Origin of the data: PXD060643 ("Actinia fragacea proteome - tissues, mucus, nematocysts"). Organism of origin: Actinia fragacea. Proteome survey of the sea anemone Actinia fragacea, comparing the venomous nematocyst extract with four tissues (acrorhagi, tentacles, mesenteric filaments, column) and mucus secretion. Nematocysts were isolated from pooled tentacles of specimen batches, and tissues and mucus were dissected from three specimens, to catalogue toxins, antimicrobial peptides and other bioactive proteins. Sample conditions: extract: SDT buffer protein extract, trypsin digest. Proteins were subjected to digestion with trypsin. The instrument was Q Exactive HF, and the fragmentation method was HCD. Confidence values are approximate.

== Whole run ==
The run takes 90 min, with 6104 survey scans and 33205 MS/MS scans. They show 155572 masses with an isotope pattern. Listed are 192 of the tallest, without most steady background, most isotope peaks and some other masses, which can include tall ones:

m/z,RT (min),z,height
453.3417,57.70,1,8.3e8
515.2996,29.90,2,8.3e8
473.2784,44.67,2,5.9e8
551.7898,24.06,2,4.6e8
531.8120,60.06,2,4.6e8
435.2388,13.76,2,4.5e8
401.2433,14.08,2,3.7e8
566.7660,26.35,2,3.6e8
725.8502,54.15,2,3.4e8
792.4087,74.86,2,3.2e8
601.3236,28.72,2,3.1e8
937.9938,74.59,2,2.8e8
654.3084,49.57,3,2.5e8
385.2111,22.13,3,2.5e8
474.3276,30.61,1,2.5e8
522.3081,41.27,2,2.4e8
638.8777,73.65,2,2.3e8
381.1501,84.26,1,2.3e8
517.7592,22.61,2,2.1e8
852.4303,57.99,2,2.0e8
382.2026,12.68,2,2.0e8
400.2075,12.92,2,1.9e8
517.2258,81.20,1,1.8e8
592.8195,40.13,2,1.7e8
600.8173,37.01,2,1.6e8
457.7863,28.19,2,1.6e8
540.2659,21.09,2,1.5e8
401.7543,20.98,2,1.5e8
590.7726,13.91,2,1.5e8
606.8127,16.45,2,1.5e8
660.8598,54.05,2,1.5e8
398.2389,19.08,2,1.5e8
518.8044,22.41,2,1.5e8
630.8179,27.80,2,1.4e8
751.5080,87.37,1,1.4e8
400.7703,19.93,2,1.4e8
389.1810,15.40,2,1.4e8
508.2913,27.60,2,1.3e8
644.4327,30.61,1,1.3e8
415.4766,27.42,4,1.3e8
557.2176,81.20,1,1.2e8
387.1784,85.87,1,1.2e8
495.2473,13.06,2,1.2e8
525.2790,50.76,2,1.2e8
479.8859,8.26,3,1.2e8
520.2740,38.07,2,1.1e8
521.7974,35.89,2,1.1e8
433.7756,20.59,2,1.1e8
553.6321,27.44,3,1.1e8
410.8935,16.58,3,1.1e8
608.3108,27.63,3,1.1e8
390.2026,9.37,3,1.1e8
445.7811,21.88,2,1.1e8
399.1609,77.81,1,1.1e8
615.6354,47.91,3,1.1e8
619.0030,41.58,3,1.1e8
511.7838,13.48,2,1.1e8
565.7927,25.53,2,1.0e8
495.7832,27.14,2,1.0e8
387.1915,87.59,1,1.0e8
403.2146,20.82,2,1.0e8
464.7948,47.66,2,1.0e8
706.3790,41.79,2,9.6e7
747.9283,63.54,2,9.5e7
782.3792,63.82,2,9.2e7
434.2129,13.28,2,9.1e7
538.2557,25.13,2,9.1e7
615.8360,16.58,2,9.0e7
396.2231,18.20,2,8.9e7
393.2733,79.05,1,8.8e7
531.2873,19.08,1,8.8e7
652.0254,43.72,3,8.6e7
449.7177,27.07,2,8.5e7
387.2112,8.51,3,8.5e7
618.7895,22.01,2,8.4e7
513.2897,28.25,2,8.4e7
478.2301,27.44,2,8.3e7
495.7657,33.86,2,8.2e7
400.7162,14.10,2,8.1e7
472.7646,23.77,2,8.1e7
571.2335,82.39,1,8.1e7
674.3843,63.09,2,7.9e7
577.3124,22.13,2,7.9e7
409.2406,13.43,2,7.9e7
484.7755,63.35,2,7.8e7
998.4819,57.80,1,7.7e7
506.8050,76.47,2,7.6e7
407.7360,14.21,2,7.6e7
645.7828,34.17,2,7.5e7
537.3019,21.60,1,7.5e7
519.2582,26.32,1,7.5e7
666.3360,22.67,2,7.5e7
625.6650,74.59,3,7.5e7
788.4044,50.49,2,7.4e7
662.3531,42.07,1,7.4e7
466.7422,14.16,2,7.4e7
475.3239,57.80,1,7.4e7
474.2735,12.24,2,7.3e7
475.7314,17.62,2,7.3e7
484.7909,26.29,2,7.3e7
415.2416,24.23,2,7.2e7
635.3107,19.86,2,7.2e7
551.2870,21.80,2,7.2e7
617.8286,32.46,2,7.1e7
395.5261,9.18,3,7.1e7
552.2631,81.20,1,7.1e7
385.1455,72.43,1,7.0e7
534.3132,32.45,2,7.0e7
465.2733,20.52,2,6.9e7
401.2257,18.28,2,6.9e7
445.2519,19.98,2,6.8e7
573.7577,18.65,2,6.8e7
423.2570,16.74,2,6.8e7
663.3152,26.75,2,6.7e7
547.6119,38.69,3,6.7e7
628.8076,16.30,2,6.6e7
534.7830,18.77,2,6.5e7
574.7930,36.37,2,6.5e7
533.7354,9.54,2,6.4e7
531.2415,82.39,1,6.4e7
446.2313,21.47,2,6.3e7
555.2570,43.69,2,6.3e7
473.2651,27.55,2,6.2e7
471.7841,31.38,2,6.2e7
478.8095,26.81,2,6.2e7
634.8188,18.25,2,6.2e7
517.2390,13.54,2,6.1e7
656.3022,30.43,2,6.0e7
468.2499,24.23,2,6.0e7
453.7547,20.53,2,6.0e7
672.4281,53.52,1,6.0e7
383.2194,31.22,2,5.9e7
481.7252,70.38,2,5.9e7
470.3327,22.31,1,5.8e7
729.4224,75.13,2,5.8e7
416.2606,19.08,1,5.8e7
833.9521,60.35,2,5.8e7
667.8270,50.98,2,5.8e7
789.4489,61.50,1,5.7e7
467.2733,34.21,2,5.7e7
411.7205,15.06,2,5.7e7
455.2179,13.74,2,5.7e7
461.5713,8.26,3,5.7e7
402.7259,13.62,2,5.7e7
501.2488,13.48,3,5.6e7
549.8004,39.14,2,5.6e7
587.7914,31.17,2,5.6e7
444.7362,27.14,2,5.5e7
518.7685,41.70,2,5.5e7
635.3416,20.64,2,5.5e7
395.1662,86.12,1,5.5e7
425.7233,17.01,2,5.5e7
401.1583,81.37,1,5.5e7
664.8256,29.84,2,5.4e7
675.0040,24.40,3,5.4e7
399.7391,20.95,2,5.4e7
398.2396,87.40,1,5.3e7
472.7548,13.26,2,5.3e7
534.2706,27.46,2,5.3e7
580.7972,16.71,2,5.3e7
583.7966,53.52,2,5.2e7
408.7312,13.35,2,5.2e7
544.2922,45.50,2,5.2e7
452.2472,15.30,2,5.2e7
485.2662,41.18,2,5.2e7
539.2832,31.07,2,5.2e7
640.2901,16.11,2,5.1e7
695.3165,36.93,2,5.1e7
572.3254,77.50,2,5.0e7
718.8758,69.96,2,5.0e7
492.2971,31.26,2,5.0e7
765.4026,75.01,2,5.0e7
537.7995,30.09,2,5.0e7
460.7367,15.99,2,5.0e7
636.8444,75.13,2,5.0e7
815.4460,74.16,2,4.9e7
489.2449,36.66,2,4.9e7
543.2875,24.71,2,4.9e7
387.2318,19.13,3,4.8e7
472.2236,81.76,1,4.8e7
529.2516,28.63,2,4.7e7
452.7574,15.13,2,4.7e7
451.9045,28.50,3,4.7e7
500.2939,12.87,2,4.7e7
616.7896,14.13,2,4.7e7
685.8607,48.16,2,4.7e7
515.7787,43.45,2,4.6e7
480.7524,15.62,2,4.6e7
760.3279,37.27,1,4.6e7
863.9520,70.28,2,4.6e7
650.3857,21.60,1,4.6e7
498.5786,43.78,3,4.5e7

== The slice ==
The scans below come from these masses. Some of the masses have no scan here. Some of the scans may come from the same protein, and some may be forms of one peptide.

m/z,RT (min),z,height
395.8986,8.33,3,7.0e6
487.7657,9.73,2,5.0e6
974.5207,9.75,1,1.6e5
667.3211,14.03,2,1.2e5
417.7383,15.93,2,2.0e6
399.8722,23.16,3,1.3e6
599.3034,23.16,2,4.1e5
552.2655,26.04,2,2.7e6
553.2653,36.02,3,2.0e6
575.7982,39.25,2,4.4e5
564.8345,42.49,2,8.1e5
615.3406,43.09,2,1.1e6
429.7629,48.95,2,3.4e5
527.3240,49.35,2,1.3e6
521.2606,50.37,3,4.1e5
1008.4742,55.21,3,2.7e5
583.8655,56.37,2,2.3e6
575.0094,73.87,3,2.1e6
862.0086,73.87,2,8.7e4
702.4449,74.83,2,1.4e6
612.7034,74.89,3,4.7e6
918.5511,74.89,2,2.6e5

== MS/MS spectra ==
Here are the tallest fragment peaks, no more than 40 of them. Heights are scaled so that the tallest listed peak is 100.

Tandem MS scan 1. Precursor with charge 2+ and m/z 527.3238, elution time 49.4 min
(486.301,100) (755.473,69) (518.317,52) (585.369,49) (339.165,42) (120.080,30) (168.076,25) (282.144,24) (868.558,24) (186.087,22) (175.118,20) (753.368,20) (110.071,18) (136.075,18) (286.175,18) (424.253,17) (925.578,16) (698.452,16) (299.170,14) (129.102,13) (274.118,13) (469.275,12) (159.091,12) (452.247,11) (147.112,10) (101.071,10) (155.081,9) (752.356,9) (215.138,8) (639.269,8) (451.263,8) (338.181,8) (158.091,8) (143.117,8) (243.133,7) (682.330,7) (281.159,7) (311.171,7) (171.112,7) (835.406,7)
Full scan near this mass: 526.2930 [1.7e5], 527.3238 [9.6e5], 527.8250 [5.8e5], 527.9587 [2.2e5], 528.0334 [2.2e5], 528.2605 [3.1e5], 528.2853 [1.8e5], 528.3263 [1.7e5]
Fragment matches: [(175.118, "y1"), (486.301, "y4"), (585.369, "y5"), (698.452, "y6"), (755.473, "y7"), (868.558, "y8"), (925.578, "y9"), (186.087, "b2"), (299.170, "b3"), (469.275, "b5"), (168.076, "b2-H2O"), (281.159, "b3-H2O"), (282.144, "b3-NH3"), (338.181, "b4-H2O"), (339.165, "b4-NH3"), (451.263, "b5-H2O"), (452.247, "b5-NH3"), (101.071, "a1"), (158.091, "a2"), (518.317, "precursor-H2O²⁺"), (143.117, "int GL-CO"), (171.112, "int GL"), (215.138, "int TL")]
Ranking:
  QGLGLVPTLR, secure
From: Uncharacterized protein ZK1073.1-like (LOC116302426, A0A6P8IKT5, Actinia tenebrosa)

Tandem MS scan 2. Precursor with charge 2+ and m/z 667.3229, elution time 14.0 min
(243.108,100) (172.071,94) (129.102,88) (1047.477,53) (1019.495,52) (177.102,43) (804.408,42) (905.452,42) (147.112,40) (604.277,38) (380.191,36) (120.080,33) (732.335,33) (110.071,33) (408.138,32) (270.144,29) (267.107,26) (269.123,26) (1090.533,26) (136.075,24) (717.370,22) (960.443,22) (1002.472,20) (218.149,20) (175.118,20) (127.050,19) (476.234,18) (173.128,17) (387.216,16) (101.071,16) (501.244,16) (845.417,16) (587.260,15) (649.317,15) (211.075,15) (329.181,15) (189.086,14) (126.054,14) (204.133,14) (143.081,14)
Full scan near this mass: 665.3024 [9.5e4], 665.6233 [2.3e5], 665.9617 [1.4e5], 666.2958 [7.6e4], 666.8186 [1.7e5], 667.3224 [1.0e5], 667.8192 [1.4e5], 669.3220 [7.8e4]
Fragment matches: [(147.112, "y1"), (218.149, "y2"), (476.234, "y4"), (717.370, "y6"), (804.408, "y7"), (905.452, "y8"), (1019.495, "y9"), (1090.533, "y10"), (172.071, "b2"), (243.108, "b3"), (129.102, "y1-H2O"), (329.181, "y3-H2O"), (587.260, "y5-NH3"), (1002.472, "y9-NH3"), (501.244, "y9-H2O²⁺"), (143.081, "int AA"), (189.086, "int TS"), (101.071, "immonium Q")]
Ranking:
  GNAANTSIQEEAK via the M+1 peak, secure
From: Tudor domain-containing protein 15-like isoform X1 (LOC116300331, A0A6P8IC51, Actinia tenebrosa)

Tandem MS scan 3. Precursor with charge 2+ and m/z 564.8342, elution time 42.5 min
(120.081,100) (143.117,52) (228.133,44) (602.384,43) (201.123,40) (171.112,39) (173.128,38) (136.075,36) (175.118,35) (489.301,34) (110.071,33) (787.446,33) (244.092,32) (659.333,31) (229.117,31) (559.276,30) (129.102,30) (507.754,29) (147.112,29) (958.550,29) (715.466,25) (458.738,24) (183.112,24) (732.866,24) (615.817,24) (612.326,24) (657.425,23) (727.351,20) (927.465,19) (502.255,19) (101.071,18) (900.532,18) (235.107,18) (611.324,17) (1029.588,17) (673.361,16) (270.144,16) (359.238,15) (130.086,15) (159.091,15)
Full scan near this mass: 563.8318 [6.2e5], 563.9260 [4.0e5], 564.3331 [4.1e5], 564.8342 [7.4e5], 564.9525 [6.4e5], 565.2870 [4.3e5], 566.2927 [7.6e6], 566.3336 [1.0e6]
Fragment matches: [(147.112, "y1"), (489.301, "y4"), (602.384, "y5"), (715.466, "y6"), (958.550, "y8"), (1029.588, "y9"), (171.112, "b2"), (129.102, "y1-H2O"), (130.086, "y1-NH3"), (143.117, "a2"), (101.071, "immonium Q")]
Ranking:
  VADQILTQLK, secure
From: Exportin-1 (LOC116299231, A0A6P8I9B7, Actinia tenebrosa)

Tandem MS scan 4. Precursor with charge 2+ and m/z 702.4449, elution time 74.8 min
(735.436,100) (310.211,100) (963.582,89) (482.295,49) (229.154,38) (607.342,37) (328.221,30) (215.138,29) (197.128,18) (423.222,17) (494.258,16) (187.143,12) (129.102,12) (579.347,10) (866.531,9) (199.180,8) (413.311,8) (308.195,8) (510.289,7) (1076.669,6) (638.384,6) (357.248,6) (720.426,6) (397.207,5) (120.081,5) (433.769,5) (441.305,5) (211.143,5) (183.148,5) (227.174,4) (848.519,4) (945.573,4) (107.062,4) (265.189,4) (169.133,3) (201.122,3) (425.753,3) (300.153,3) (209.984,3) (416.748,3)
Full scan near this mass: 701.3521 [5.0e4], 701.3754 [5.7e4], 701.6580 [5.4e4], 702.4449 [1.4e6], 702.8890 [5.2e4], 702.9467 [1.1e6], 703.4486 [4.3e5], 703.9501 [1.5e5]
Fragment matches: [(229.154, "y2"), (357.248, "y3"), (866.531, "y8"), (433.769, "y8²⁺"), (963.582, "y9"), (482.295, "y9²⁺"), (1076.669, "y10"), (215.138, "b2"), (328.221, "b3"), (441.305, "b4"), (211.143, "y2-H2O"), (638.384, "y6-H2O"), (848.519, "y8-H2O"), (945.573, "y9-H2O"), (197.128, "b2-H2O"), (310.211, "b3-H2O"), (187.143, "a2"), (413.311, "a4"), (199.180, "int IL-CO"), (227.174, "int IL"), (300.153, "int IDA"), (308.195, "int LPP"), (397.207, "int PIDA"), (423.222, "int PPID"), (494.258, "int PPIDA"), (510.289, "int PIDAL"), (607.342, "int PPIDAL")]
Ranking:
  LTILPPIDALKPL, secure
From: alanine transaminase (LOC116300404, A0A6P8ICA3, Actinia tenebrosa)

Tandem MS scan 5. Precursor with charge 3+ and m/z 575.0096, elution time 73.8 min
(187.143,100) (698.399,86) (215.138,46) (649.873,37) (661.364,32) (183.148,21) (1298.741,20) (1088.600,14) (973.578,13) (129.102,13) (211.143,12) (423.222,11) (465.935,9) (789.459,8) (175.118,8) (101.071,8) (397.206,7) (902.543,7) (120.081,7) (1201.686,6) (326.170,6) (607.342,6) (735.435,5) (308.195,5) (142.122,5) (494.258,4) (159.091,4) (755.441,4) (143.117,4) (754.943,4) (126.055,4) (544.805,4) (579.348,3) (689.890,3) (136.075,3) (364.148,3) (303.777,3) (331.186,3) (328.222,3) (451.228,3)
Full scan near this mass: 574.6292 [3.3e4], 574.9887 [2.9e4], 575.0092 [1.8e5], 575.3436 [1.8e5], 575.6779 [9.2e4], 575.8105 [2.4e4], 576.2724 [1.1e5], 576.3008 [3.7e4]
Fragment matches: [(175.118, "y1"), (451.228, "y3"), (661.364, "y5"), (331.186, "y5²⁺"), (789.459, "y6"), (902.543, "y7"), (973.578, "y8"), (1088.600, "y9"), (544.805, "y9²⁺"), (1201.686, "y10"), (1298.741, "y11"), (649.873, "y11²⁺"), (698.399, "y12²⁺"), (465.935, "y12³⁺"), (754.943, "y13²⁺"), (215.138, "b2"), (328.222, "b3"), (689.890, "y12-NH3²⁺"), (187.143, "a2"), (183.148, "int LP-CO"), (211.143, "int LP"), (308.195, "int LPP"), (326.170, "int PID"), (397.206, "int PIDA"), (423.222, "int PPID"), (494.258, "int PPIDA"), (607.342, "int PPIDAL"), (120.081, "immonium F"), (755.441, "y13²⁺ iso1")]
Ranking:
  TILPPIDALKPLFER, secure
From: alanine transaminase (LOC116300404, A0A6P8ICA3, Actinia tenebrosa)

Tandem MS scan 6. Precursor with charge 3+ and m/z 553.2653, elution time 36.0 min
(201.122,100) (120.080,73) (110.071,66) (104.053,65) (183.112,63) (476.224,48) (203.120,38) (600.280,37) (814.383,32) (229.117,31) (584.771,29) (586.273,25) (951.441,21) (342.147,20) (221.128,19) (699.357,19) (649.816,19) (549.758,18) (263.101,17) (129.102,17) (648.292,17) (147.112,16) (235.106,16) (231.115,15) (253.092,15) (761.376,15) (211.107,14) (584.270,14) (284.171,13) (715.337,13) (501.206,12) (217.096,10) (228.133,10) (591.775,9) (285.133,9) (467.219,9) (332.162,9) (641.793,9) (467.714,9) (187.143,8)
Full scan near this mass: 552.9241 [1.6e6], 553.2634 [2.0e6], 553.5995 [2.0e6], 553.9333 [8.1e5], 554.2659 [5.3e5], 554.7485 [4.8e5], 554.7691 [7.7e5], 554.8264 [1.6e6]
Fragment matches: [(147.112, "y1"), (284.171, "y2"), (586.273, "y5"), (699.357, "y6"), (814.383, "y7"), (951.441, "y8"), (476.224, "y8²⁺"), (549.758, "y9²⁺"), (600.280, "y10²⁺"), (649.816, "y11²⁺"), (715.337, "y12²⁺"), (229.117, "b2"), (129.102, "y1-H2O"), (467.219, "y8-H2O²⁺"), (467.714, "y8-NH3²⁺"), (211.107, "b2-H2O"), (342.147, "b3-H2O"), (201.122, "a2"), (332.162, "a3"), (203.120, "int VM-CO"), (231.115, "int VM"), (253.092, "int HD"), (285.133, "int FH"), (501.206, "int TFHD"), (104.053, "immonium M"), (110.071, "immonium H"), (120.080, "immonium F")]
Ranking:
  EVMVTFHDIGMNHK, secure
From: Uncharacterized protein ZK1073.1-like (LOC116302426, A0A6P8IKT5, Actinia tenebrosa)

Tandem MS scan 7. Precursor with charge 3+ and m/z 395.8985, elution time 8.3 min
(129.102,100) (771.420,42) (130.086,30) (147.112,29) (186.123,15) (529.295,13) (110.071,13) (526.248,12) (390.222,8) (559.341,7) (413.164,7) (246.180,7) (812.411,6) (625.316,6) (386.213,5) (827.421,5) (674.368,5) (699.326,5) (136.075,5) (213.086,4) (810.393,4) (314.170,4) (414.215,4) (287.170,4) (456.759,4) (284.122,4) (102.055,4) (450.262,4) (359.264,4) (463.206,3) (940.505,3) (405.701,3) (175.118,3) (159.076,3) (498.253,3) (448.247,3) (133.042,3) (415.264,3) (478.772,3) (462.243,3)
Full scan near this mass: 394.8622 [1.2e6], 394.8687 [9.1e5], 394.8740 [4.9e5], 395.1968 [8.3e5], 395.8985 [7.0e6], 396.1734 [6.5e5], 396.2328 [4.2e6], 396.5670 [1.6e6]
Fragment matches: [(147.112, "y1"), (246.180, "y2"), (359.264, "y3"), (559.341, "y5"), (674.368, "y6"), (771.420, "y7"), (386.213, "y7²⁺"), (450.262, "y8²⁺"), (478.772, "y9²⁺"), (529.295, "y10²⁺"), (287.170, "b3"), (415.264, "b4"), (827.421, "b8"), (414.215, "b8²⁺"), (940.505, "b9"), (129.102, "y1-H2O"), (130.086, "y1-NH3"), (810.393, "b8-NH3"), (405.701, "b8-NH3²⁺"), (462.243, "b9-NH3²⁺"), (390.222, "precursor-NH3³⁺"), (159.076, "int TG"), (186.123, "int GK"), (213.086, "int PD"), (284.122, "int PDA"), (314.170, "int AEL"), (413.164, "int PDAE"), (526.248, "int PDAEL"), (625.316, "int PDAELV"), (102.055, "immonium E")]
Ranking:
  KTGKPDAELVK, secure
From: Uncharacterized protein ZK1073.1-like (LOC116302426, A0A6P8IKT5, Actinia tenebrosa)

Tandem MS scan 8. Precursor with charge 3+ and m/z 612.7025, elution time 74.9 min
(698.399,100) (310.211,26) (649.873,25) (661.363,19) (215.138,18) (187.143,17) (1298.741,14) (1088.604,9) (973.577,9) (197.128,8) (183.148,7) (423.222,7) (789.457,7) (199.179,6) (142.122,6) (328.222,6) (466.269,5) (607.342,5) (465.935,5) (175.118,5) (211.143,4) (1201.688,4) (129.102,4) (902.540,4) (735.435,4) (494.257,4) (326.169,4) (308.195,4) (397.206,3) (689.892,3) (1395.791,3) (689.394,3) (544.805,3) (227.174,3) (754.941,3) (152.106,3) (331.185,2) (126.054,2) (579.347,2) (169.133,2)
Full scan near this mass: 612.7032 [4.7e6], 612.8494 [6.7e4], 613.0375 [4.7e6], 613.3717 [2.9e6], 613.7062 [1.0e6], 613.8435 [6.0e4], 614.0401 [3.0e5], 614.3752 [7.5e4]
Against scan 5, the neutral mass is about 113.08 Da heavier. Recurring here: that scan's y8, y9, y9²⁺, y10, y11, y11²⁺, y12²⁺ and y13²⁺. Shifted by that mass: that scan's b2 to 328.222 (b3 here).
Fragment matches: [(175.118, "y1"), (661.363, "y5"), (331.185, "y5²⁺"), (789.457, "y6"), (902.540, "y7"), (973.577, "y8"), (1088.604, "y9"), (544.805, "y9²⁺"), (1201.688, "y10"), (1298.741, "y11"), (649.873, "y11²⁺"), (1395.791, "y12"), (698.399, "y12²⁺"), (754.941, "y13²⁺"), (215.138, "b2"), (328.222, "b3"), (689.394, "y12-H2O²⁺"), (689.892, "y12-NH3²⁺"), (197.128, "b2-H2O"), (310.211, "b3-H2O"), (187.143, "a2"), (183.148, "int LP-CO"), (199.179, "int IL-CO"), (211.143, "int LP"), (227.174, "int IL"), (308.195, "int LPP"), (326.169, "int PID"), (397.206, "int PIDA"), (423.222, "int PPID"), (494.257, "int PPIDA"), (607.342, "int PPIDAL")]
Ranking:
  LTILPPIDALKPLFER, secure
From: alanine transaminase (LOC116300404, A0A6P8ICA3, Actinia tenebrosa)

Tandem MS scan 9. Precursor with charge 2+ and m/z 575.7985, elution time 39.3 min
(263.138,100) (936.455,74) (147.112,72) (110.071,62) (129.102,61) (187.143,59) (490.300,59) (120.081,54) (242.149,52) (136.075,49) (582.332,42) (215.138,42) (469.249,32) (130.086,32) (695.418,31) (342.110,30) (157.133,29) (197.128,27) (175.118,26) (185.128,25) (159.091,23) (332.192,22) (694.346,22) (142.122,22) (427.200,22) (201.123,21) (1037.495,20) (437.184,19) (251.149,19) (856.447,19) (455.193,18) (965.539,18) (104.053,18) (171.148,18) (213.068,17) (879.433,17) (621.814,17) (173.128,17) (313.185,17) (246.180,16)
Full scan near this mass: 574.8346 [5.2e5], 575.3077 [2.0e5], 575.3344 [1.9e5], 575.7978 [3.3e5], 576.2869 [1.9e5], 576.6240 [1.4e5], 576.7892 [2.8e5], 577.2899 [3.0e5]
Fragment matches: [(147.112, "y1"), (246.180, "y2"), (490.300, "y4"), (879.433, "y8"), (936.455, "y9"), (1037.495, "y10"), (215.138, "b2"), (129.102, "y1-H2O"), (130.086, "y1-NH3"), (197.128, "b2-H2O"), (187.143, "a2"), (104.053, "immonium M"), (120.081, "immonium F")]
Ranking:
  LTGGSMNPFVK, secure
From: alanine transaminase (LOC116300404, A0A6P8ICA3, Actinia tenebrosa)

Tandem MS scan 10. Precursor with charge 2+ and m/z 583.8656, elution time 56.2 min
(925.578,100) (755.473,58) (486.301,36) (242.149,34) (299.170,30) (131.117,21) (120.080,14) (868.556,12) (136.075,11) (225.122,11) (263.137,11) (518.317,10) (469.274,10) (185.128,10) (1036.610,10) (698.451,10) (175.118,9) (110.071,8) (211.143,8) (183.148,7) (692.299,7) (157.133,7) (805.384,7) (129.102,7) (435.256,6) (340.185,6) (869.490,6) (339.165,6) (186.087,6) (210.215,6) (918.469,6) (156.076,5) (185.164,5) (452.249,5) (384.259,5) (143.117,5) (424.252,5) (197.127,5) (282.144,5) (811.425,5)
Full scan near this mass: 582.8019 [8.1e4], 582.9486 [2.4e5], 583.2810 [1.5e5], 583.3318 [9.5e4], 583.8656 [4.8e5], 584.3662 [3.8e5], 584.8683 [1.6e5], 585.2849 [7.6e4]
Compared with scan 1, this peptide measures about 113.08 Da heavier. Shared peaks include that scan's y1, y4, y6, y7, y8 and y9. Moved by the same mass: scan 1's b2 to 299.170 (b3 here).
Fragment matches: [(175.118, "y1"), (486.301, "y4"), (698.451, "y6"), (755.473, "y7"), (868.556, "y8"), (925.578, "y9"), (242.149, "b2"), (299.170, "b3"), (469.274, "b5"), (1036.610, "y10-NH3"), (518.317, "y10-H2O²⁺"), (225.122, "b2-NH3"), (282.144, "b3-NH3"), (452.249, "b5-NH3"), (186.087, "int QG"), (197.127, "int VP")]
Ranking:
  IQGLGLVPTLR, secure
From: Uncharacterized protein ZK1073.1-like (LOC116302426, A0A6P8IKT5, Actinia tenebrosa)

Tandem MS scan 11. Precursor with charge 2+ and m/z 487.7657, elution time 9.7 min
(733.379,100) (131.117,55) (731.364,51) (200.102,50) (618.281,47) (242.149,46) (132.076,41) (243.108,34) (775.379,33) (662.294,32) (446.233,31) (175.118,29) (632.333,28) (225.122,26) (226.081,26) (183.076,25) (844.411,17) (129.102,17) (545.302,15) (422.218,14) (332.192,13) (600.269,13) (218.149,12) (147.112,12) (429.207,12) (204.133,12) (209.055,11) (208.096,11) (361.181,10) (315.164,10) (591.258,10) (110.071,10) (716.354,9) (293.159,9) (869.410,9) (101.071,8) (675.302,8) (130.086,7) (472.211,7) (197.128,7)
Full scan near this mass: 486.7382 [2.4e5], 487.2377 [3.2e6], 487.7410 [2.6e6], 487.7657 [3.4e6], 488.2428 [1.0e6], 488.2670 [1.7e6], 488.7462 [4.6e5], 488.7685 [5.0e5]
Fragment matches: [(147.112, "y1"), (204.133, "y2"), (332.192, "y3"), (446.233, "y4"), (545.302, "y5"), (632.333, "y6"), (733.379, "y7"), (242.149, "b2"), (129.102, "y1-H2O"), (130.086, "y1-NH3"), (315.164, "y3-NH3"), (429.207, "y4-NH3"), (716.354, "y7-NH3"), (844.411, "y8-NH3"), (422.218, "y8-H2O²⁺"), (225.122, "b2-NH3"), (101.071, "immonium Q")]
Ranking:
  LQTSVNQGK, secure
From: alanine transaminase (LOC116300404, A0A6P8ICA3, Actinia tenebrosa)

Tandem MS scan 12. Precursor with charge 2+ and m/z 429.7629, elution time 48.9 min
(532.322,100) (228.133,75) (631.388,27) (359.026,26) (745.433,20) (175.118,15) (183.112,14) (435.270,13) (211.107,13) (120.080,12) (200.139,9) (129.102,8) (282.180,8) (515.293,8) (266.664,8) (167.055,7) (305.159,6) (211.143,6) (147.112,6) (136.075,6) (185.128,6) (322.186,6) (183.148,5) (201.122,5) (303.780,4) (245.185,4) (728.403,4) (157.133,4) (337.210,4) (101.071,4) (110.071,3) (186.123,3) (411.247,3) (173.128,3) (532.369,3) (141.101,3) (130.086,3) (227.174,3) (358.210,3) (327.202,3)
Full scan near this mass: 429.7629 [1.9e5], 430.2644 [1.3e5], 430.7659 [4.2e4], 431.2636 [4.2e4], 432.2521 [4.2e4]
Fragment matches: [(175.118, "y1"), (322.186, "y2"), (435.270, "y3"), (532.322, "y4"), (266.664, "y4²⁺"), (631.388, "y5"), (745.433, "y6"), (228.133, "b2"), (327.202, "b3"), (305.159, "y2-NH3"), (515.293, "y4-NH3"), (728.403, "y6-NH3"), (211.107, "b2-NH3"), (200.139, "a2"), (183.148, "int PL-CO"), (211.143, "int PL"), (358.210, "int PLF"), (120.080, "immonium F")]
Ranking:
  LNVPLFR, secure
From: Exportin-1 (LOC116299231, A0A6P8I9B7, Actinia tenebrosa)

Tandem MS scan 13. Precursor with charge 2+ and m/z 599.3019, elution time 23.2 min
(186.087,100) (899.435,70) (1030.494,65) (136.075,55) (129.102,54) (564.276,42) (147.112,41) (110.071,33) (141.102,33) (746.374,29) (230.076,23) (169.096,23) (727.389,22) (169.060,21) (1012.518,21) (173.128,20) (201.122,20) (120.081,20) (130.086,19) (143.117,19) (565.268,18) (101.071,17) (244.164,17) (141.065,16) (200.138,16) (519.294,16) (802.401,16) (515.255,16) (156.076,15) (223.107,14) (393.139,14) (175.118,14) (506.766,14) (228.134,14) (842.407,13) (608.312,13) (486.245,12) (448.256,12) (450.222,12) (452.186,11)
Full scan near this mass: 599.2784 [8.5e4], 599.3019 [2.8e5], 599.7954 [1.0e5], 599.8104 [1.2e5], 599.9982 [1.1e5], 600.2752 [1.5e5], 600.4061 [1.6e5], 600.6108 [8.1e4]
Fragment matches: [(147.112, "y1"), (448.256, "y4"), (519.294, "y5"), (727.389, "y7"), (899.435, "y9"), (450.222, "y9²⁺"), (1012.518, "y10"), (506.766, "y10²⁺"), (186.087, "b2"), (129.102, "y1-H2O"), (130.086, "y1-NH3"), (169.060, "b2-NH3"), (110.071, "immonium H")]
Ranking:
  ANIGDAHALGMK, secure
From: alanine transaminase (LOC116300404, A0A6P8ICA3, Actinia tenebrosa)

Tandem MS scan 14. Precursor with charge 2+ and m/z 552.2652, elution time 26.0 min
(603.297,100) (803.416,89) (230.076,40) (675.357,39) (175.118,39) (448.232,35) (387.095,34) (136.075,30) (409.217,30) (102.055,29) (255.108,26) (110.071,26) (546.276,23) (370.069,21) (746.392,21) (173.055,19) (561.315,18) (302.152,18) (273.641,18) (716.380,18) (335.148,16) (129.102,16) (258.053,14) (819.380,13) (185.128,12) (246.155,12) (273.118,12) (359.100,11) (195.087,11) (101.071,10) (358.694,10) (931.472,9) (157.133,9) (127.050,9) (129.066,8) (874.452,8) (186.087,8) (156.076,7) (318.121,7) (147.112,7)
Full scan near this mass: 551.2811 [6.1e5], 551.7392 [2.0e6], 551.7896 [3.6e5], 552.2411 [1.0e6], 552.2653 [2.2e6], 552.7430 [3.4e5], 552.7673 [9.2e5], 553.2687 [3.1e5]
Fragment matches: [(175.118, "y1"), (335.148, "y2"), (448.232, "y3"), (561.315, "y4"), (675.357, "y5"), (746.392, "y6"), (803.416, "y7"), (874.452, "y8"), (931.472, "y9"), (173.055, "b2"), (230.076, "b3"), (318.121, "y2-NH3"), (186.087, "int GAG")]
Ranking:
  GDGAGANILC[Carbamidomethyl]R, secure
From: Uncharacterized protein ZK1073.1-like (LOC116302426, A0A6P8IKT5, Actinia tenebrosa)

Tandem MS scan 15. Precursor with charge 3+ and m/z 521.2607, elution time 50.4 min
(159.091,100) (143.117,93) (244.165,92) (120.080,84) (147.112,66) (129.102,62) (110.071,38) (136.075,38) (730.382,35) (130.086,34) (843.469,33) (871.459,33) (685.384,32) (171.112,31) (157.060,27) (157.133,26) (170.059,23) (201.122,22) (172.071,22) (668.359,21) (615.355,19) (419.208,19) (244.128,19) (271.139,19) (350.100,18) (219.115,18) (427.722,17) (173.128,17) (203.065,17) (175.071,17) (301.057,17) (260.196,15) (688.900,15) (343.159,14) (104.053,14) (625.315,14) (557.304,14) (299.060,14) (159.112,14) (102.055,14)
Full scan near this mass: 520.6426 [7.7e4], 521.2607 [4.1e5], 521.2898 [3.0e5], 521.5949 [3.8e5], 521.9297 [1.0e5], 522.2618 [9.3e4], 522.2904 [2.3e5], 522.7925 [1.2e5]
Fragment matches: [(147.112, "y1"), (260.196, "y2"), (615.355, "y5"), (730.382, "y6"), (843.469, "y7"), (557.304, "y10²⁺"), (203.065, "b2"), (350.100, "b3"), (129.102, "y1-H2O"), (130.086, "y1-NH3"), (175.071, "a2"), (271.139, "int VGN"), (104.053, "immonium M"), (110.071, "immonium H"), (120.080, "immonium F")]
Ranking:
  SDM[Oxidation]VGNVIDHFALK, secure
From: Uncharacterized protein ZK1073.1-like (LOC116302426, A0A6P8IKT5, Actinia tenebrosa)

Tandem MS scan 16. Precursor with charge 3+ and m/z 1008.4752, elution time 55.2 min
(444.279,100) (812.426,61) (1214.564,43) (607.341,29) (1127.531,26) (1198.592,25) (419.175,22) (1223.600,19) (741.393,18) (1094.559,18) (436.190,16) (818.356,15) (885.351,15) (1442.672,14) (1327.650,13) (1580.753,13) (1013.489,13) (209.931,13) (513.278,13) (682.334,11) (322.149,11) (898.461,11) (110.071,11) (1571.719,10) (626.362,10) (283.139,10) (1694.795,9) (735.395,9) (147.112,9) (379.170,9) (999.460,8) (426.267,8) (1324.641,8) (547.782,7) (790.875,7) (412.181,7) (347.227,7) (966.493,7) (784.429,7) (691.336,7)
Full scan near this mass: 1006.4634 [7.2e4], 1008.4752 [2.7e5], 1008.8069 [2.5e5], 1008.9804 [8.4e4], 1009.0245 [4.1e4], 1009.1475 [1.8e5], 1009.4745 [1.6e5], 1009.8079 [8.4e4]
Fragment matches: [(147.112, "y1"), (347.227, "y3"), (444.279, "y4"), (607.341, "y5"), (735.395, "y6"), (898.461, "y7"), (1013.489, "y8"), (1127.531, "y9"), (1214.564, "y10"), (1327.650, "y11"), (1442.672, "y12"), (1571.719, "y13"), (513.278, "b4"), (626.362, "b5"), (741.393, "b6"), (812.426, "b7"), (966.493, "b9"), (1094.559, "b10"), (547.782, "b10²⁺"), (1223.600, "b11"), (1324.641, "b12"), (691.336, "b13²⁺"), (426.267, "y4-H2O"), (682.334, "b13-H2O²⁺"), (784.429, "a7"), (283.139, "int PGQ"), (412.181, "int PGQE"), (110.071, "immonium H")]
Ranking:
  VIYHIDAPGQETGAEDLSNDYQYPSLK, secure
From: Uncharacterized protein ZK1073.1-like (LOC116302426, A0A6P8IKT5, Actinia tenebrosa)

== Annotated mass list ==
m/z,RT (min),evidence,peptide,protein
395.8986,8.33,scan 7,KTGKPDAELVK,Uncharacterized protein ZK1073.1-like (A0A6P8IKT5)
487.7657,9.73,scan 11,LQTSVNQGK,alanine transaminase (A0A6P8ICA3)
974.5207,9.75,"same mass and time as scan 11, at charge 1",LQTSVNQGK,alanine transaminase (A0A6P8ICA3)
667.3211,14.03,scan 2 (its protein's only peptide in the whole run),GNAANTSIQEEAK via the M+1 peak,Tudor domain-containing protein 15-like isoform X1 (A0A6P8IC51) (rests on one peptide)
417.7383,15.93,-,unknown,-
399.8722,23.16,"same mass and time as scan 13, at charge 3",ANIGDAHALGMK,alanine transaminase (A0A6P8ICA3)
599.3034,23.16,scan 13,ANIGDAHALGMK,alanine transaminase (A0A6P8ICA3)
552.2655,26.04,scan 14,GDGAGANILC[Carbamidomethyl]R,Uncharacterized protein ZK1073.1-like (A0A6P8IKT5)
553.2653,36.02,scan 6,EVMVTFHDIGMNHK,Uncharacterized protein ZK1073.1-like (A0A6P8IKT5)
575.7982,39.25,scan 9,LTGGSMNPFVK,alanine transaminase (A0A6P8ICA3)
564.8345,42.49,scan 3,VADQILTQLK,Exportin-1 (A0A6P8I9B7)
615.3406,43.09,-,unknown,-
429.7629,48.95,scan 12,LNVPLFR,Exportin-1 (A0A6P8I9B7)
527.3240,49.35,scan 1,QGLGLVPTLR,Uncharacterized protein ZK1073.1-like (A0A6P8IKT5)
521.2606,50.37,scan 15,SDM[Oxidation]VGNVIDHFALK,Uncharacterized protein ZK1073.1-like (A0A6P8IKT5)
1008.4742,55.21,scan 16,VIYHIDAPGQETGAEDLSNDYQYPSLK,Uncharacterized protein ZK1073.1-like (A0A6P8IKT5)
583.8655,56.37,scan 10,IQGLGLVPTLR,Uncharacterized protein ZK1073.1-like (A0A6P8IKT5)
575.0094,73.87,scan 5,TILPPIDALKPLFER,alanine transaminase (A0A6P8ICA3)
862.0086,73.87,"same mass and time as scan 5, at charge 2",TILPPIDALKPLFER,alanine transaminase (A0A6P8ICA3)
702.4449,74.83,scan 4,LTILPPIDALKPL,alanine transaminase (A0A6P8ICA3)
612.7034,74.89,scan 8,LTILPPIDALKPLFER,alanine transaminase (A0A6P8ICA3)
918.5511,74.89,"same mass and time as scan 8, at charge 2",LTILPPIDALKPLFER,alanine transaminase (A0A6P8ICA3)

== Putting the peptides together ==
- Scans 1, 6, 7, 10, 14, 15 and 16: 7 peptides of Uncharacterized protein ZK1073.1-like (LOC116302426, A0A6P8IKT5, Actinia tenebrosa). These scans cover residues 38-51, 71-97, 100-113, 119-129, 189-199 and 302-312 of its 334 residues.
- Scans 3 and 12: 2 peptides of Exportin-1 (LOC116299231, A0A6P8I9B7, Actinia tenebrosa). These scans cover residues 43-52 and 253-259 of its 1070 residues.
- Scans 4, 5, 8, 9, 11 and 13: 6 peptides of alanine transaminase (LOC116300404, A0A6P8ICA3, Actinia tenebrosa). These scans cover residues 40-50, 85-96, 189-197 and 487-502 of its 515 residues.